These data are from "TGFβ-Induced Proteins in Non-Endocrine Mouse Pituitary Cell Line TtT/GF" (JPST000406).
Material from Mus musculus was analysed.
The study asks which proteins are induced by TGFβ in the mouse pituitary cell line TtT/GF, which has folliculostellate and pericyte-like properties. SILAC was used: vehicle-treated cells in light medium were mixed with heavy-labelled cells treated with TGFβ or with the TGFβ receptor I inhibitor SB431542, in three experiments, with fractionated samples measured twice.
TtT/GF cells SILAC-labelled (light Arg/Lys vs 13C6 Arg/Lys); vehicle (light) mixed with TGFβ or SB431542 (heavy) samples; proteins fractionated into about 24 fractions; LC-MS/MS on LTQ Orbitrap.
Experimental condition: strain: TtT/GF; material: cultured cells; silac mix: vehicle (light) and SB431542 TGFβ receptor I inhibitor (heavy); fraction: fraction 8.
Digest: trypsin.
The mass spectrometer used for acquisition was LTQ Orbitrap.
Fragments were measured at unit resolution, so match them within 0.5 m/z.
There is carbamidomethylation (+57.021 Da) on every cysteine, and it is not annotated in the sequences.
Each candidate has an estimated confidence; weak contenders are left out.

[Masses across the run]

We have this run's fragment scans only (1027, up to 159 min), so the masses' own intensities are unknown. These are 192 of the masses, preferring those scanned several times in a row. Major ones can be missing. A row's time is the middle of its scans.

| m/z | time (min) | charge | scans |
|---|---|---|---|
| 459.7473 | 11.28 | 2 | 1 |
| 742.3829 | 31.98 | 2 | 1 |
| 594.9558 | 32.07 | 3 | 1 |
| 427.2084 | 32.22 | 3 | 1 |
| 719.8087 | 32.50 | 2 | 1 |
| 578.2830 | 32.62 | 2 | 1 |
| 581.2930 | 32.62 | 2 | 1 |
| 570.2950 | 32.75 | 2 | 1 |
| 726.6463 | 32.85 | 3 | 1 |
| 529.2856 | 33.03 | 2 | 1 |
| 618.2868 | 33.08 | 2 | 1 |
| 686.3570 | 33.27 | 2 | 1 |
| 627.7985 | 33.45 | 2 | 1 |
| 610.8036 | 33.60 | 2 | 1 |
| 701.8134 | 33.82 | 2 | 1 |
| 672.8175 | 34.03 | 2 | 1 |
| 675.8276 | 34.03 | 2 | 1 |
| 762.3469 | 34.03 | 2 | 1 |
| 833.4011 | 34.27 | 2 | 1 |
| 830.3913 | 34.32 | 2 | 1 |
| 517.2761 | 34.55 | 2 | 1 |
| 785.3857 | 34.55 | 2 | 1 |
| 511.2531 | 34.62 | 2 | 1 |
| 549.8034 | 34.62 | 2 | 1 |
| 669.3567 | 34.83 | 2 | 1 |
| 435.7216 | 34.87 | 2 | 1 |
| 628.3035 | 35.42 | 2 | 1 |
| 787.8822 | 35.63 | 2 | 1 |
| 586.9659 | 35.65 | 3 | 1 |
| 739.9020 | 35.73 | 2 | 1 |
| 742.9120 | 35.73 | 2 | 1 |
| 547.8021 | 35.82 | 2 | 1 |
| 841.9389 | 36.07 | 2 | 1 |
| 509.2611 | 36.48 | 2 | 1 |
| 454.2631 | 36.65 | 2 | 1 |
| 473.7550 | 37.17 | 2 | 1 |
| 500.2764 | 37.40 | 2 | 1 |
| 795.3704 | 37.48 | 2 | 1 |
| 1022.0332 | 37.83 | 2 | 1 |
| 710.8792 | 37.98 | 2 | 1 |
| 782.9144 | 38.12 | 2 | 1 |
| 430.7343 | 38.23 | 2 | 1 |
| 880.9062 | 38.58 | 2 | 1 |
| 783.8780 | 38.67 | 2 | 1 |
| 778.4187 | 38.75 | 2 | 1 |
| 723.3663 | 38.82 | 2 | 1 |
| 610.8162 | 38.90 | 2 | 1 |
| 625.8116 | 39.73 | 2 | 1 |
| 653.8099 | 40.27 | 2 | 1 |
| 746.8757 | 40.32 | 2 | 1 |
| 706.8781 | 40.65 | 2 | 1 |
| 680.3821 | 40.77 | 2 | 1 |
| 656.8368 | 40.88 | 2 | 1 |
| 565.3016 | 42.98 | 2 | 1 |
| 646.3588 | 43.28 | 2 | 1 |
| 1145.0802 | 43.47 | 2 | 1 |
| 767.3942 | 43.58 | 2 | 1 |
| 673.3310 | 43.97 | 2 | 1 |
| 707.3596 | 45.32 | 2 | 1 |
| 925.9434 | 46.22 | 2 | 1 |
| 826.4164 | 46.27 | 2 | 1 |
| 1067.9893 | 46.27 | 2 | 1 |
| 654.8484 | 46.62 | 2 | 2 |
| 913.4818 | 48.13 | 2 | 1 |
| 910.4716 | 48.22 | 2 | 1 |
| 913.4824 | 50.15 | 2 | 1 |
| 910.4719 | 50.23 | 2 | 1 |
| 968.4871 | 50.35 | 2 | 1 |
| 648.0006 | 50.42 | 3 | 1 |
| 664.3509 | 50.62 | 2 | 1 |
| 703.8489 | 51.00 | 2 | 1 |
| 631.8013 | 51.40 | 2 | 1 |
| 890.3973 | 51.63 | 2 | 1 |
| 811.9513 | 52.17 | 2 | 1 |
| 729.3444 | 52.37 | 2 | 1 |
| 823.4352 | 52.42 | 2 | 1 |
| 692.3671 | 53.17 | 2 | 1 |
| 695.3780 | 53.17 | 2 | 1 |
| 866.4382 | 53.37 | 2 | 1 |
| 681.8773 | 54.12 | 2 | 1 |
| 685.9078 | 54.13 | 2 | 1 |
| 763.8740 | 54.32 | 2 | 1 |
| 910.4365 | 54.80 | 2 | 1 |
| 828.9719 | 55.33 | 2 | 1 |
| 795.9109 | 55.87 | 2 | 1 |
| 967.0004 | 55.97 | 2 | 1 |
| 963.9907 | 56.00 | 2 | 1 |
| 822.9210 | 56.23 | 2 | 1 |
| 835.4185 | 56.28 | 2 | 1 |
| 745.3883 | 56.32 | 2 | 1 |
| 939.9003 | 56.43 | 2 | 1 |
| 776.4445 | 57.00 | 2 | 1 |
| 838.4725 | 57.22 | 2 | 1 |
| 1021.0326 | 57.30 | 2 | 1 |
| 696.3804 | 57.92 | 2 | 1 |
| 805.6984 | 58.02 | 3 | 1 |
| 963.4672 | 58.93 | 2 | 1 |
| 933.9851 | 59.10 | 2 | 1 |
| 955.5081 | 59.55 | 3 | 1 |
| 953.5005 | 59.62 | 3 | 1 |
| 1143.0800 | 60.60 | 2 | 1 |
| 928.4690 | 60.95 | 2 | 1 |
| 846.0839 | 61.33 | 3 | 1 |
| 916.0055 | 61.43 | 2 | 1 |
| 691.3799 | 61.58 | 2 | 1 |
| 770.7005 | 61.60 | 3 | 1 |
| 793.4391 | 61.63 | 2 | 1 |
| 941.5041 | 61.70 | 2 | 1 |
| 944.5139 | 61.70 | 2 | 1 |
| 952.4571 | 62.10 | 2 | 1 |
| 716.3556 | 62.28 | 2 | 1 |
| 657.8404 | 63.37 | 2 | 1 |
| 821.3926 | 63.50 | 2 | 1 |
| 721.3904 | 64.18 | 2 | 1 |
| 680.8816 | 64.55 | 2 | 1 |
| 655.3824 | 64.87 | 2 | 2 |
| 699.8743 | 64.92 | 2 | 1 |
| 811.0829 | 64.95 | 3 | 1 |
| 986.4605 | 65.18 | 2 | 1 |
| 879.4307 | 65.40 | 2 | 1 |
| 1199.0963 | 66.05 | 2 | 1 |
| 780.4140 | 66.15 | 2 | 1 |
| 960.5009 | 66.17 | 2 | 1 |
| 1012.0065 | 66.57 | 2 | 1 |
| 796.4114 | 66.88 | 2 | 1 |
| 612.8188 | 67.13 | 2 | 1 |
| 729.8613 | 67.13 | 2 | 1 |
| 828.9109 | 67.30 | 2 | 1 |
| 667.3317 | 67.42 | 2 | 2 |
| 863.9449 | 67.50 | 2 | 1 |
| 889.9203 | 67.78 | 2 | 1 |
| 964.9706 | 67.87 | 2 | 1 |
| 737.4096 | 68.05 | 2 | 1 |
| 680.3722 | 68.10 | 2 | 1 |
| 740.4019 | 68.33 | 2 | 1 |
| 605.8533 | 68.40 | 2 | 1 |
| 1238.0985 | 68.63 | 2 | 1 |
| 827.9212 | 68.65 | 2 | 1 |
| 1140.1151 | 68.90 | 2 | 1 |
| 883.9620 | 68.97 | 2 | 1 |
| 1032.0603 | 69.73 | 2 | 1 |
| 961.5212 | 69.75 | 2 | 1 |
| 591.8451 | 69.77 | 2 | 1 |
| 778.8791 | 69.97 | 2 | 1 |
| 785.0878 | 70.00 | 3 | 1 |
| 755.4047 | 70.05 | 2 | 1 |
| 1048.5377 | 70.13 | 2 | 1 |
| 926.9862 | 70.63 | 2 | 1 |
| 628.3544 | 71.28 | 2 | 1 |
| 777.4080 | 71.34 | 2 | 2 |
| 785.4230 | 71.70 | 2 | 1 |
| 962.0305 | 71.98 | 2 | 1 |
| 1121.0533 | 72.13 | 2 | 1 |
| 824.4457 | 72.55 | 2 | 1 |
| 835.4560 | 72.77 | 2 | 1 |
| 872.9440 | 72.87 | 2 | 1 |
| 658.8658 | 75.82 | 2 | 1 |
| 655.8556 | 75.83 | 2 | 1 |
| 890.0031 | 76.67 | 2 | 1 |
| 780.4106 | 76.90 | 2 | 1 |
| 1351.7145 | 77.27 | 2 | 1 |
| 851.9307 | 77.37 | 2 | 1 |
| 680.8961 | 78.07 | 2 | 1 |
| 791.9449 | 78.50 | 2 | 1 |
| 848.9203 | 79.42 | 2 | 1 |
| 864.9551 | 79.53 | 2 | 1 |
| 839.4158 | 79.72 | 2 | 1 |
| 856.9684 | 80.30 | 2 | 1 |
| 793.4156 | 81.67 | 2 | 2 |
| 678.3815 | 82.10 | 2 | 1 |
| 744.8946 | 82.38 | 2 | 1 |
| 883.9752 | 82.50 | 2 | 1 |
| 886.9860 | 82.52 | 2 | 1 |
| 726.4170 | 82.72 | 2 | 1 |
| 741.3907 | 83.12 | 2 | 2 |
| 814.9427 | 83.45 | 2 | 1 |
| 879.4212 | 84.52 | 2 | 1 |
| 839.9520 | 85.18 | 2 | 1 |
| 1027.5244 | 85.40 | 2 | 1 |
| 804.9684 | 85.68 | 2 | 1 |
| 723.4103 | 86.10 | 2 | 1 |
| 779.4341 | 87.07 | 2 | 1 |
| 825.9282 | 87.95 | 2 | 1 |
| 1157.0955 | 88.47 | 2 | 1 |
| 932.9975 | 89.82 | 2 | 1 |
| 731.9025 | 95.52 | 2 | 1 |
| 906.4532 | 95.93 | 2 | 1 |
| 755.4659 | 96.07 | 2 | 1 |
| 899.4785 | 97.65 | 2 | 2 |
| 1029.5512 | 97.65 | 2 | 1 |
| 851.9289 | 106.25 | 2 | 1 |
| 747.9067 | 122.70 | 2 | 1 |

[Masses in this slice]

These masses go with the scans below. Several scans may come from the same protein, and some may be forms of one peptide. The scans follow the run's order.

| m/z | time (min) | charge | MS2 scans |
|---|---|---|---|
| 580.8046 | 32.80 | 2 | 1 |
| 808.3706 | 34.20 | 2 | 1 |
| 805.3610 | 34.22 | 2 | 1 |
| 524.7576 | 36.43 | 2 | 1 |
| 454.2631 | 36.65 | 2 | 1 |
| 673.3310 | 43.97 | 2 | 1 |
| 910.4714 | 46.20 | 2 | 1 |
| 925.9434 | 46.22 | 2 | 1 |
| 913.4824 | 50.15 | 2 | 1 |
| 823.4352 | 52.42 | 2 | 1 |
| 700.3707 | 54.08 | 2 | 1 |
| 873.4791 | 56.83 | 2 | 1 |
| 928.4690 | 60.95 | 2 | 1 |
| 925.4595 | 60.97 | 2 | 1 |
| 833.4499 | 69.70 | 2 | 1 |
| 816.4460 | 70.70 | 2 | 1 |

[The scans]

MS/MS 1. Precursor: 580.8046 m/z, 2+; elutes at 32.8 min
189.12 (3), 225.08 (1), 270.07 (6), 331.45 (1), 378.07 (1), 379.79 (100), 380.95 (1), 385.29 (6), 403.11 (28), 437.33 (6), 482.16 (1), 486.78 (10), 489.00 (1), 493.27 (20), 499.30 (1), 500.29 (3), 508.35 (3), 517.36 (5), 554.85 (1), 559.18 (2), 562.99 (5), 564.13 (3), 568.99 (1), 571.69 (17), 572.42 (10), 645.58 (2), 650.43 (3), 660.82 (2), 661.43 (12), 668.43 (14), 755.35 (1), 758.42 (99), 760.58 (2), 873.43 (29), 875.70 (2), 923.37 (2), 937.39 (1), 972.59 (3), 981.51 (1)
Peptide call: STVDPPAPSAGR(+6) (very high, 99%)
Protein: T-complex protein 1 subunit eta (Cct7, P80313)
Matched peaks: 493.27 [y5]; 661.43 [y7]; 758.42 [y8]; 379.79 [y8++]; 873.43 [y9]; 437.33 [y9++]; 972.59 [y10]; 486.78 [y10++]; 189.12 [b2]; 403.11 [b4]; 500.29 [b5]; 668.43 [b7]; 270.07 [b3-H2O]; 385.29 [b4-H2O]; 650.43 [b7-H2O]; 571.69 [parent-H2O++]

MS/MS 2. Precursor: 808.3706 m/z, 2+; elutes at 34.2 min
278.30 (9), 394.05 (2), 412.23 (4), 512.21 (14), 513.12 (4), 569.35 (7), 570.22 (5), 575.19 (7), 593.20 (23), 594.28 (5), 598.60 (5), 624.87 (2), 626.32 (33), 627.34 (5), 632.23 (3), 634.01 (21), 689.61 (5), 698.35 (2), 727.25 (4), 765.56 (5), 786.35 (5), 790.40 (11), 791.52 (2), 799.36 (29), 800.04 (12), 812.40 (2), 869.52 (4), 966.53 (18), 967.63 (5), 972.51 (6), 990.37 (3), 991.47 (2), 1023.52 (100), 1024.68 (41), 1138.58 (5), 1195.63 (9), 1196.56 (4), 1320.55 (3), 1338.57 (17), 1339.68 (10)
Peptide call: YGEAGDGPGWGGPHPR(+6) (very high, 99%)
Protein: Valine--tRNA ligase (Vars1, Q9Z1Q9)
Matched peaks: 278.30 [y2]; 569.35 [y5]; 626.32 [y6]; 812.40 [y7]; 869.52 [y8]; 966.53 [y9]; 1023.52 [y10]; 1138.58 [y11]; 1195.63 [y12]; 634.01 [y13++]; 698.35 [y14++]; 593.20 [b6]; 990.37 [b10]; 1338.57 [b14]; 624.87 [y13-H2O++]; 575.19 [b6-H2O]; 632.23 [b7-H2O]; 786.35 [b9-H2O]; 972.51 [b10-H2O]; 1320.55 [b14-H2O]; 512.21 [y4 or y10++]; 799.36 [parent-H2O++]; 594.28 [b6 isotope]; 627.34 [y6 isotope]; 967.63 [y9 isotope]; 991.47 [b10 isotope]; 1024.68 [y10 isotope]; 1196.56 [y12 isotope]; 1339.68 [b14 isotope]

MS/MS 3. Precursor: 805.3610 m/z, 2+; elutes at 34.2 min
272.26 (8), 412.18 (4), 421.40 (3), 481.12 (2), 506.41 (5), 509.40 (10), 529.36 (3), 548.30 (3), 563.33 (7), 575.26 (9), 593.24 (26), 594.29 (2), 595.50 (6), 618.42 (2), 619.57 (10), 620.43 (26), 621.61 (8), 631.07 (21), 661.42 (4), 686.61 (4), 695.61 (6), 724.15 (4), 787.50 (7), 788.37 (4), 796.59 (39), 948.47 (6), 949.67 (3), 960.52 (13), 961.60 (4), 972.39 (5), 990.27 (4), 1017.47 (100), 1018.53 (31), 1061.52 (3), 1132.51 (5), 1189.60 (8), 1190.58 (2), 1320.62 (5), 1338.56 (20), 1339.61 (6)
Compared with scan 2, this peptide measures about 6.02 Da lighter. The peaks in common include that scan's b6 and b14. Shifted by that mass: scan 2's y2 to 272.26, y5 to 563.33, y6 to 620.43, y9 to 960.52, y10 to 1017.47.
Peptide call: YGEAGDGPGWGGPHPR (very high, 99%)
Protein: Valine--tRNA ligase (Vars1, Q9Z1Q9)
Matched peaks: 272.26 [y2]; 506.41 [y4]; 563.33 [y5]; 620.43 [y6]; 960.52 [y9]; 1017.47 [y10]; 509.40 [y10++]; 1132.51 [y11]; 1189.60 [y12]; 595.50 [y12++]; 631.07 [y13++]; 593.24 [b6]; 1338.56 [b14]; 575.26 [b6-H2O]; 972.39 [b10-H2O]; 1320.62 [b14-H2O]; 796.59 [parent-H2O++]; 594.29 [b6 isotope]; 621.61 [y6 isotope]; 961.60 [y9 isotope]; 1018.53 [y10 isotope]; 1190.58 [y12 isotope]; 1339.61 [b14 isotope]

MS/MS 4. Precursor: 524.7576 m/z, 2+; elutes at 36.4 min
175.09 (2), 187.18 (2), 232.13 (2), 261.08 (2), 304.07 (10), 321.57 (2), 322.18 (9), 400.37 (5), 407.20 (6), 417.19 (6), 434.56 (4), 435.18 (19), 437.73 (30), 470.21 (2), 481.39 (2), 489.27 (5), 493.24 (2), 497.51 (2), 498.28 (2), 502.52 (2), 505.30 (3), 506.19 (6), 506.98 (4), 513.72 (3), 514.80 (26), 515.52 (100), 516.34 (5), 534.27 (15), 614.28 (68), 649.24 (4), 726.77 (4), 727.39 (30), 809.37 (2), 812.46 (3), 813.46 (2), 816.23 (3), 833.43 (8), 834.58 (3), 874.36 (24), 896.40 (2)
Peptide call: SSFLVDCSK(+6) (very high, 99%)
Protein: Filamin-B (Flnb, Q80X90)
Matched peaks: 400.37 [y3]; 614.28 [y5]; 727.39 [y6]; 874.36 [y7]; 437.73 [y7++]; 175.09 [b2]; 322.18 [b3]; 435.18 [b4]; 534.27 [b5]; 649.24 [b6]; 809.37 [b7]; 896.40 [b8]; 304.07 [b3-H2O]; 417.19 [b4-H2O]; 407.20 [a4]; 506.19 [a5]; 515.52 [parent-H2O++]

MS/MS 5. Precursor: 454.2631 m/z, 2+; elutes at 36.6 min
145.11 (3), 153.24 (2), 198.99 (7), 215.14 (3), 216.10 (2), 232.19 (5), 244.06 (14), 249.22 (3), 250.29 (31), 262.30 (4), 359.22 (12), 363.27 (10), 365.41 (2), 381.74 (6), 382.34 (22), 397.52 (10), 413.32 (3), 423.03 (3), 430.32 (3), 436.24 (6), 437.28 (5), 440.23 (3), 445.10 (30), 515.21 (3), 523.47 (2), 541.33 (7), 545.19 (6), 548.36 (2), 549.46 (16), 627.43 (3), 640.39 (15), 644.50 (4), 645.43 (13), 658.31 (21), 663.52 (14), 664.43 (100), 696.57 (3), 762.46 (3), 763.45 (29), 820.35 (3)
Peptide call: SGVDVSLPK(+6) (very high, 99%)
Protein: AHNAK nucleoprotein (Ahnak, E9Q616)
Matched peaks: 153.24 [y1]; 250.29 [y2]; 363.27 [y3]; 549.46 [y5]; 664.43 [y6]; 763.45 [y7]; 382.34 [y7++]; 820.35 [y8]; 145.11 [b2]; 244.06 [b3]; 359.22 [b4]; 545.19 [b6]; 658.31 [b7]; 232.19 [y2-H2O]; 440.23 [b5-H2O]; 640.39 [b7-H2O]; 430.32 [a5]; 445.10 [parent-H2O++]

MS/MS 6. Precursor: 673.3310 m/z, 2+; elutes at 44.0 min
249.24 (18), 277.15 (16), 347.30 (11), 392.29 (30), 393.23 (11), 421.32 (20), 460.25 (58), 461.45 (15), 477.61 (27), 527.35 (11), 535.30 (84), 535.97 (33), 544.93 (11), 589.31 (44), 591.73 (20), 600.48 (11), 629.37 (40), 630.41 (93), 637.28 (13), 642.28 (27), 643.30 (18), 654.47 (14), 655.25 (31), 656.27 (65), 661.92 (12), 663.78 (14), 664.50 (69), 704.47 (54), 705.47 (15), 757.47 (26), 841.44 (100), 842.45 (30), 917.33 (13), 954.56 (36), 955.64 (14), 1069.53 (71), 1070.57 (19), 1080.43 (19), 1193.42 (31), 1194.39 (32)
Peptide call: YLDLHDCYLK(+6) (very high, 99%)
Protein: Splicing factor 3A subunit 3 (Sf3a3, Q9D554)
Matched peaks: 589.31 [y4]; 704.47 [y5]; 841.44 [y6]; 421.32 [y6++]; 954.56 [y7]; 1069.53 [y8]; 535.30 [y8++]; 591.73 [y9++]; 277.15 [b2]; 392.29 [b3]; 642.28 [b5]; 757.47 [b6]; 917.33 [b7]; 1080.43 [b8]; 1193.42 [b9]; 249.24 [a2 or y2-NH3]; 664.50 [parent-H2O++]; 705.47 [y5 isotope]; 842.45 [y6 isotope]; 955.64 [y7 isotope]; 1070.57 [y8 isotope]

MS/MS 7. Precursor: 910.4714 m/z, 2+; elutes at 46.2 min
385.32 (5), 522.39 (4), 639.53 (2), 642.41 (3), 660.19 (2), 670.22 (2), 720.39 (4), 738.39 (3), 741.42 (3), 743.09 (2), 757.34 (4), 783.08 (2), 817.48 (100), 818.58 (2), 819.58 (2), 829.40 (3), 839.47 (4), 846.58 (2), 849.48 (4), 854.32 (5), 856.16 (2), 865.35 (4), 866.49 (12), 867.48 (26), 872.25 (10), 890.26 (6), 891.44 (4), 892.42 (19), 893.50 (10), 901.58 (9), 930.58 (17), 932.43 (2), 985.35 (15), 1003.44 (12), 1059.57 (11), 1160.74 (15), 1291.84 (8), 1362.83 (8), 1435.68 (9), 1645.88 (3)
Peptide call: AASDIAMTELPPTHPIR (very high, 99%)
Protein: 14-3-3 protein epsilon (Ywhae, P62259)
Matched peaks: 385.32 [y3]; 522.39 [y4]; 720.39 [y6]; 817.48 [y7]; 930.58 [y8]; 1059.57 [y9]; 1160.74 [y10]; 1291.84 [y11]; 1362.83 [y12]; 738.39 [y13++]; 839.47 [y15++]; 660.19 [b7]; 890.26 [b9]; 1003.44 [b10]; 1435.68 [b14]; 1645.88 [b16]; 642.41 [b7-H2O]; 872.25 [b9-H2O]; 985.35 [b10-H2O]; 901.58 [parent-H2O++]; 818.58 [y7 isotope]; 891.44 [b9 isotope]

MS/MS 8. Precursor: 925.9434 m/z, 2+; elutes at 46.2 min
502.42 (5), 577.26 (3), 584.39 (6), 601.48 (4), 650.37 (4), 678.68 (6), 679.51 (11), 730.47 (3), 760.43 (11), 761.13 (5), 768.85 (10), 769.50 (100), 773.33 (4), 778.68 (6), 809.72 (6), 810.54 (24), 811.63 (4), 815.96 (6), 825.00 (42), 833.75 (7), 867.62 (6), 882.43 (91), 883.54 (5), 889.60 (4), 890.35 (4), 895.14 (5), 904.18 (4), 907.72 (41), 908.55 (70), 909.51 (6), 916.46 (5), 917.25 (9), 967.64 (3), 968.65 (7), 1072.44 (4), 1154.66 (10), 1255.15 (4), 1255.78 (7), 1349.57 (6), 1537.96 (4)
Peptide call: SPEPGQTWTHEVFSSR(+6) (very high, 99%)
Protein: AHNAK nucleoprotein (Ahnak, E9Q616)
Matched peaks: 502.42 [y4]; 601.48 [y5]; 730.47 [y6]; 867.62 [y7]; 968.65 [y8]; 1154.66 [y9]; 1255.78 [y10]; 1537.96 [y13]; 769.50 [y13++]; 882.43 [y15++]; 883.54 [b8]; 584.39 [y5-NH3]; 760.43 [y13-H2O++]; 825.00 [y14-H2O++]; 679.51 [b7-H2O]; 967.64 [b9-NH3]; 917.25 [parent-H2O++]

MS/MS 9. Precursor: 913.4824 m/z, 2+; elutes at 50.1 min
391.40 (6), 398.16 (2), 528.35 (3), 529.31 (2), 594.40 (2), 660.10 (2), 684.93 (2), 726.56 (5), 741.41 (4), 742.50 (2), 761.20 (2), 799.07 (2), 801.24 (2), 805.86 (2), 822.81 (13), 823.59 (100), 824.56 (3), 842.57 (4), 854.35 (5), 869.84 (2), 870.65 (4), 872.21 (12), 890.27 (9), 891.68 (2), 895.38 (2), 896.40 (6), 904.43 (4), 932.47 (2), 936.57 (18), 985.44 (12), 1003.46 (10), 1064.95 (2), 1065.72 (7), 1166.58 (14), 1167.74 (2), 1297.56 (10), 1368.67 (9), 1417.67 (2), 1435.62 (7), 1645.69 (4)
Compared with scan 7, this peptide measures about 6.02 Da heavier. Shared peaks include that scan's b9, b10, b14 and b16. Moved by the same mass: scan 7's y3 to 391.40, y4 to 528.35, y6 to 726.56, y7 to 823.59, y8 to 936.57.
Peptide call: AASDIAMTELPPTHPIR(+6) (very high, 99%)
Protein: 14-3-3 protein epsilon (Ywhae, P62259)
Matched peaks: 391.40 [y3]; 528.35 [y4]; 726.56 [y6]; 823.59 [y7]; 936.57 [y8]; 1065.72 [y9]; 1166.58 [y10]; 1297.56 [y11]; 1368.67 [y12]; 684.93 [y12++]; 741.41 [y13++]; 799.07 [y14++]; 842.57 [y15++]; 761.20 [b8]; 890.27 [b9]; 1003.46 [b10]; 1435.62 [b14]; 1645.69 [b16]; 872.21 [b9-H2O]; 985.44 [b10-H2O]; 1417.67 [b14-H2O]; 904.43 [parent-H2O++]; 824.56 [y7 isotope]; 1167.74 [y10 isotope]

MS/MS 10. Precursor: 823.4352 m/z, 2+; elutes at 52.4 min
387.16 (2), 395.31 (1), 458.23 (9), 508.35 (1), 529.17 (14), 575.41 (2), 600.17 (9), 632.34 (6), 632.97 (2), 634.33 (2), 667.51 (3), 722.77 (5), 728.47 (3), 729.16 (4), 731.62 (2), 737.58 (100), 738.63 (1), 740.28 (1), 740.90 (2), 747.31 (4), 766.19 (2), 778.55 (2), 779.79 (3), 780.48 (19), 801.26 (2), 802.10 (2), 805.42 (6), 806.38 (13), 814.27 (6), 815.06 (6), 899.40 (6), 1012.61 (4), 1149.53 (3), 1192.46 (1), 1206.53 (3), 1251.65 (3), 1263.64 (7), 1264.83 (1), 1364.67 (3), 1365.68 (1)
Peptide call: GDPIGGHINNYLLEK(+6) (very high, 99%)
Protein: Unconventional myosin-Id (Myo1d, Q5SYD0)
Matched peaks: 395.31 [y3]; 508.35 [y4]; 899.40 [y7]; 1012.61 [y8]; 1149.53 [y9]; 575.41 [y9++]; 1206.53 [y10]; 1263.64 [y11]; 632.34 [y11++]; 737.58 [y13++]; 634.33 [b7]; 747.31 [b8]; 1251.65 [b12]; 1364.67 [b13]; 728.47 [y13-H2O++]; 1264.83 [y11 isotope]; 1365.68 [b13 isotope]

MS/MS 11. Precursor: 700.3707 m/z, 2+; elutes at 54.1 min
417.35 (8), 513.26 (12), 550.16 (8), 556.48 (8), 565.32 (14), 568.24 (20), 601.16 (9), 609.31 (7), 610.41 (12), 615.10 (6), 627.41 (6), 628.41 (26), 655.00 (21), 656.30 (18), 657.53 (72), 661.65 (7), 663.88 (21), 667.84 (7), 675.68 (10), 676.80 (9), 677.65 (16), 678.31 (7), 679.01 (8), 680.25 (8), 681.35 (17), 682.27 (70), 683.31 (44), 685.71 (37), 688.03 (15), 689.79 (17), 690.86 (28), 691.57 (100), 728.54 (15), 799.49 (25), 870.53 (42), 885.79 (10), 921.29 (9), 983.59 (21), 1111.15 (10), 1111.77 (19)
Peptide call: CQQLAAYGILEK(+6) (very high, 99%)
Protein: COP9 signalosome complex subunit 4 (Cops4, O88544)
Matched peaks: 565.32 [y5]; 728.54 [y6]; 799.49 [y7]; 870.53 [y8]; 983.59 [y9]; 1111.77 [y10]; 556.48 [y10++]; 417.35 [b3]; 601.16 [b5]; 513.26 [b4-NH3]; 691.57 [parent-H2O++]

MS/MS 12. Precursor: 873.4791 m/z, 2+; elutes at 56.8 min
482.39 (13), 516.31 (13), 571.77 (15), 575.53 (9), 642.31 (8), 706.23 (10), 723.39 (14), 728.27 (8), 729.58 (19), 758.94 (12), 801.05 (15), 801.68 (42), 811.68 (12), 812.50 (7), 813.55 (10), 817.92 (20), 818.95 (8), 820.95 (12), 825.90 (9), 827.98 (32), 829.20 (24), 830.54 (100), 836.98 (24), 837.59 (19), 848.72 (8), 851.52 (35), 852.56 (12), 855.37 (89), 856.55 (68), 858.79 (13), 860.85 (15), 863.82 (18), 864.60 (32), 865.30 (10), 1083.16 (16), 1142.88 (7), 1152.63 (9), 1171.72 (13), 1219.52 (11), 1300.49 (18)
Peptide call: IHYLDTTTLIEPAPR(+6) (very low, 35%); or another sequence or form (moderate, 65%)
Protein: Crk-like protein (Crkl, P47941), if the peptide is right
Matched peaks: 575.53 [y5]; 801.68 [y7]; 1219.52 [y11]; 642.31 [b5]; 1171.72 [b10]; 1300.49 [b11]; 864.60 [parent-H2O++]

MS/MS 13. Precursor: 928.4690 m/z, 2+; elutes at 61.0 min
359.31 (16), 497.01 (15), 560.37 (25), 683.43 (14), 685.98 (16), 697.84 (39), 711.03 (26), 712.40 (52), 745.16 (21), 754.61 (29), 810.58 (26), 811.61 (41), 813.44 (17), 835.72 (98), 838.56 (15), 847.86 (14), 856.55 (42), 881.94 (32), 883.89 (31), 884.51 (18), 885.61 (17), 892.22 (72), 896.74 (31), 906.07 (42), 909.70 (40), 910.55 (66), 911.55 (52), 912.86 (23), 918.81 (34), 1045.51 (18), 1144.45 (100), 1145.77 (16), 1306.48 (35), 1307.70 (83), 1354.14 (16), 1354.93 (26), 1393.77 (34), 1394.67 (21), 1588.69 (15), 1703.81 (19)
Peptide call: GQYISPFHDVPIYADK(+6) (very high, 99%)
Protein: Inorganic pyrophosphatase (Ppa1, Q9D819)
Matched peaks: 712.40 [y6]; 811.61 [y7]; 1307.70 [y11]; 697.84 [y12++]; 754.61 [y13++]; 1045.51 [b9]; 1144.45 [b10]; 1354.93 [b12]; 1588.69 [b14]; 1703.81 [b15]

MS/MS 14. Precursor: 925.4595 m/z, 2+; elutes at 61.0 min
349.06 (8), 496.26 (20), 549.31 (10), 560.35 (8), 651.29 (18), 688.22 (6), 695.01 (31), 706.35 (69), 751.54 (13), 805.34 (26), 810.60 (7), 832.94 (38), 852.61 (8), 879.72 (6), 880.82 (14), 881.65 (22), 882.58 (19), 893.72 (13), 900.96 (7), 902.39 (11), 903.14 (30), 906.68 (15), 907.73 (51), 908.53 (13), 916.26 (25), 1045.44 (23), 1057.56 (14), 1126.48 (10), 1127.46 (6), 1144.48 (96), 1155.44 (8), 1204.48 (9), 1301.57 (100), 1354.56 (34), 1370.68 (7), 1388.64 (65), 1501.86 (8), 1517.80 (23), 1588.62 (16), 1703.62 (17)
Against scan 13, this peptide measures about 6.02 Da lighter. The peaks in common include scan 13's b9, b10, b12, b14 and b15. Moved by the same mass, divided by the ion's charge: scan 13's y6 to 706.35, y7 to 805.34, y11 to 1301.57, y12++ to 695.01, y13++ to 751.54.
Peptide call: GQYISPFHDVPIYADK (very high, 99%)
Protein: Inorganic pyrophosphatase (Ppa1, Q9D819)
Matched peaks: 496.26 [y4]; 706.35 [y6]; 805.34 [y7]; 1057.56 [y9]; 1204.48 [y10]; 1301.57 [y11]; 651.29 [y11++]; 1388.64 [y12]; 695.01 [y12++]; 1501.86 [y13]; 751.54 [y13++]; 832.94 [y14++]; 349.06 [b3]; 549.31 [b5]; 1045.44 [b9]; 1144.48 [b10]; 1354.56 [b12]; 1517.80 [b13]; 1588.62 [b14]; 1703.62 [b15]; 852.61 [b15++]; 688.22 [y6-H2O]; 1370.68 [y12-H2O]; 1126.48 [b10-H2O]; 902.39 [y8-H2O or a8]; 916.26 [parent-H2O++]

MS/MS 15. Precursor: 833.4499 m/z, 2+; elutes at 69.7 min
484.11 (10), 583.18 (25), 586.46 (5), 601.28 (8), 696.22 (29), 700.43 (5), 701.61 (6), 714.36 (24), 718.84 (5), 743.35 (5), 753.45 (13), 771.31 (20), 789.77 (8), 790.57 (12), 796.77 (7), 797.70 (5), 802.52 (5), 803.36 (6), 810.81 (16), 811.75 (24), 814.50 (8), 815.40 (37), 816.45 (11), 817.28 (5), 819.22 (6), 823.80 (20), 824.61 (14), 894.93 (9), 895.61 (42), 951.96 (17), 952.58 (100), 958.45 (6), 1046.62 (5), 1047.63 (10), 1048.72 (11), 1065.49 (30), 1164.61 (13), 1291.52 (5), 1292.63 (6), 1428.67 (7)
Peptide call: SVTDVVIGPLCTSVGR(+6) (high, 90%)
Protein: Caveolin-2 (Cav2, Q9WVC3)
Matched peaks: 895.61 [y8]; 952.58 [y9]; 1065.49 [y10]; 1164.61 [y11]; 789.77 [y15++]; 601.28 [b6]; 714.36 [b7]; 771.31 [b8]; 1428.67 [b14]; 1047.63 [y10-H2O]; 484.11 [b5-H2O]; 583.18 [b6-H2O]; 696.22 [b7-H2O]; 753.45 [b8-H2O]; 743.35 [a8]

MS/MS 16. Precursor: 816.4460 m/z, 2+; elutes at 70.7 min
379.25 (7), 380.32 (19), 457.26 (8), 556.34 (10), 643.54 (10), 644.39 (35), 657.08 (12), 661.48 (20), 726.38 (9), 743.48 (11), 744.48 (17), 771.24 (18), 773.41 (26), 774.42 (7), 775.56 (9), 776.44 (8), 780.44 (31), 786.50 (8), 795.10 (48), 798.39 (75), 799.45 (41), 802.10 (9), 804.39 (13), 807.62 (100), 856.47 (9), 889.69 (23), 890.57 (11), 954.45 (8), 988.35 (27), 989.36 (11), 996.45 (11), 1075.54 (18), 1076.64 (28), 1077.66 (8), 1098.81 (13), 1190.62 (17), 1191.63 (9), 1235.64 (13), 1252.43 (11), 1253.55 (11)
Peptide call: QSLIDWNNPAIINK(+6) (high, 90%)
Protein: Proteasome adapter and scaffold protein ECM29 (Ecpas, Q6PDI5)
Matched peaks: 380.32 [y3]; 661.48 [y6]; 775.56 [y7]; 889.69 [y8]; 1075.54 [y9]; 1190.62 [y10]; 743.48 [b6]; 1252.43 [b11]; 644.39 [y6-NH3]; 726.38 [b6-NH3]; 954.45 [b8-NH3]; 1235.64 [b11-NH3]; 643.54 [y6-H2O or y11-H2O++]; 807.62 [parent-H2O++]; 890.57 [y8 isotope]; 1191.63 [y10 isotope]; 1253.55 [b11 isotope]

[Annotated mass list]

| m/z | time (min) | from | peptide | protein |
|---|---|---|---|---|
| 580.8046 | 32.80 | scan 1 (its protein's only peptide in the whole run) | STVDPPAPSAGR(+6) | Cct7 (rests on one peptide) |
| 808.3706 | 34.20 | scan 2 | YGEAGDGPGWGGPHPR(+6) | Vars1 |
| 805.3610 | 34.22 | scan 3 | YGEAGDGPGWGGPHPR | Vars1 |
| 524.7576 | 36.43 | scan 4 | SSFLVDCSK(+6) | Flnb |
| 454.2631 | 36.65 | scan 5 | SGVDVSLPK(+6) | Ahnak |
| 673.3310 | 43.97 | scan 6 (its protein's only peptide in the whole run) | YLDLHDCYLK(+6) | Sf3a3 (rests on one peptide) |
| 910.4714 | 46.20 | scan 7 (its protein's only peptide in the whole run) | AASDIAMTELPPTHPIR | Ywhae (rests on one peptide) |
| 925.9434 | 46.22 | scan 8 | SPEPGQTWTHEVFSSR(+6) | Ahnak |
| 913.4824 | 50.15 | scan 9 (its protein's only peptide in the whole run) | AASDIAMTELPPTHPIR(+6) | Ywhae (rests on one peptide) |
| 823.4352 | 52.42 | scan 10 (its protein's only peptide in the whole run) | GDPIGGHINNYLLEK(+6) | Myo1d (rests on one peptide) |
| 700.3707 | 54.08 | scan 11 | CQQLAAYGILEK(+6) | Cops4 |
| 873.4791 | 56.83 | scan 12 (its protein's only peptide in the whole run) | IHYLDTTTLIEPAPR(+6) (only a guess) | Crkl, if the peptide is right (rests on one peptide) |
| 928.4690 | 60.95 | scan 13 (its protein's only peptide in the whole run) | GQYISPFHDVPIYADK(+6) | Ppa1 (rests on one peptide) |
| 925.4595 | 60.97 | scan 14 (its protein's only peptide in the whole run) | GQYISPFHDVPIYADK | Ppa1 (rests on one peptide) |
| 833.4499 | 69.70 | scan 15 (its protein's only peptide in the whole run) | SVTDVVIGPLCTSVGR(+6) | Cav2 (rests on one peptide) |
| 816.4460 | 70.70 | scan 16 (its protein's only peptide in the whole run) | QSLIDWNNPAIINK(+6) | Ecpas (rests on one peptide) |

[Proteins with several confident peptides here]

- Scans 5 and 8: 2 peptides of AHNAK nucleoprotein (Ahnak, E9Q616). These scans cover residues 94-109 and 1714-1722 of its 5656 residues.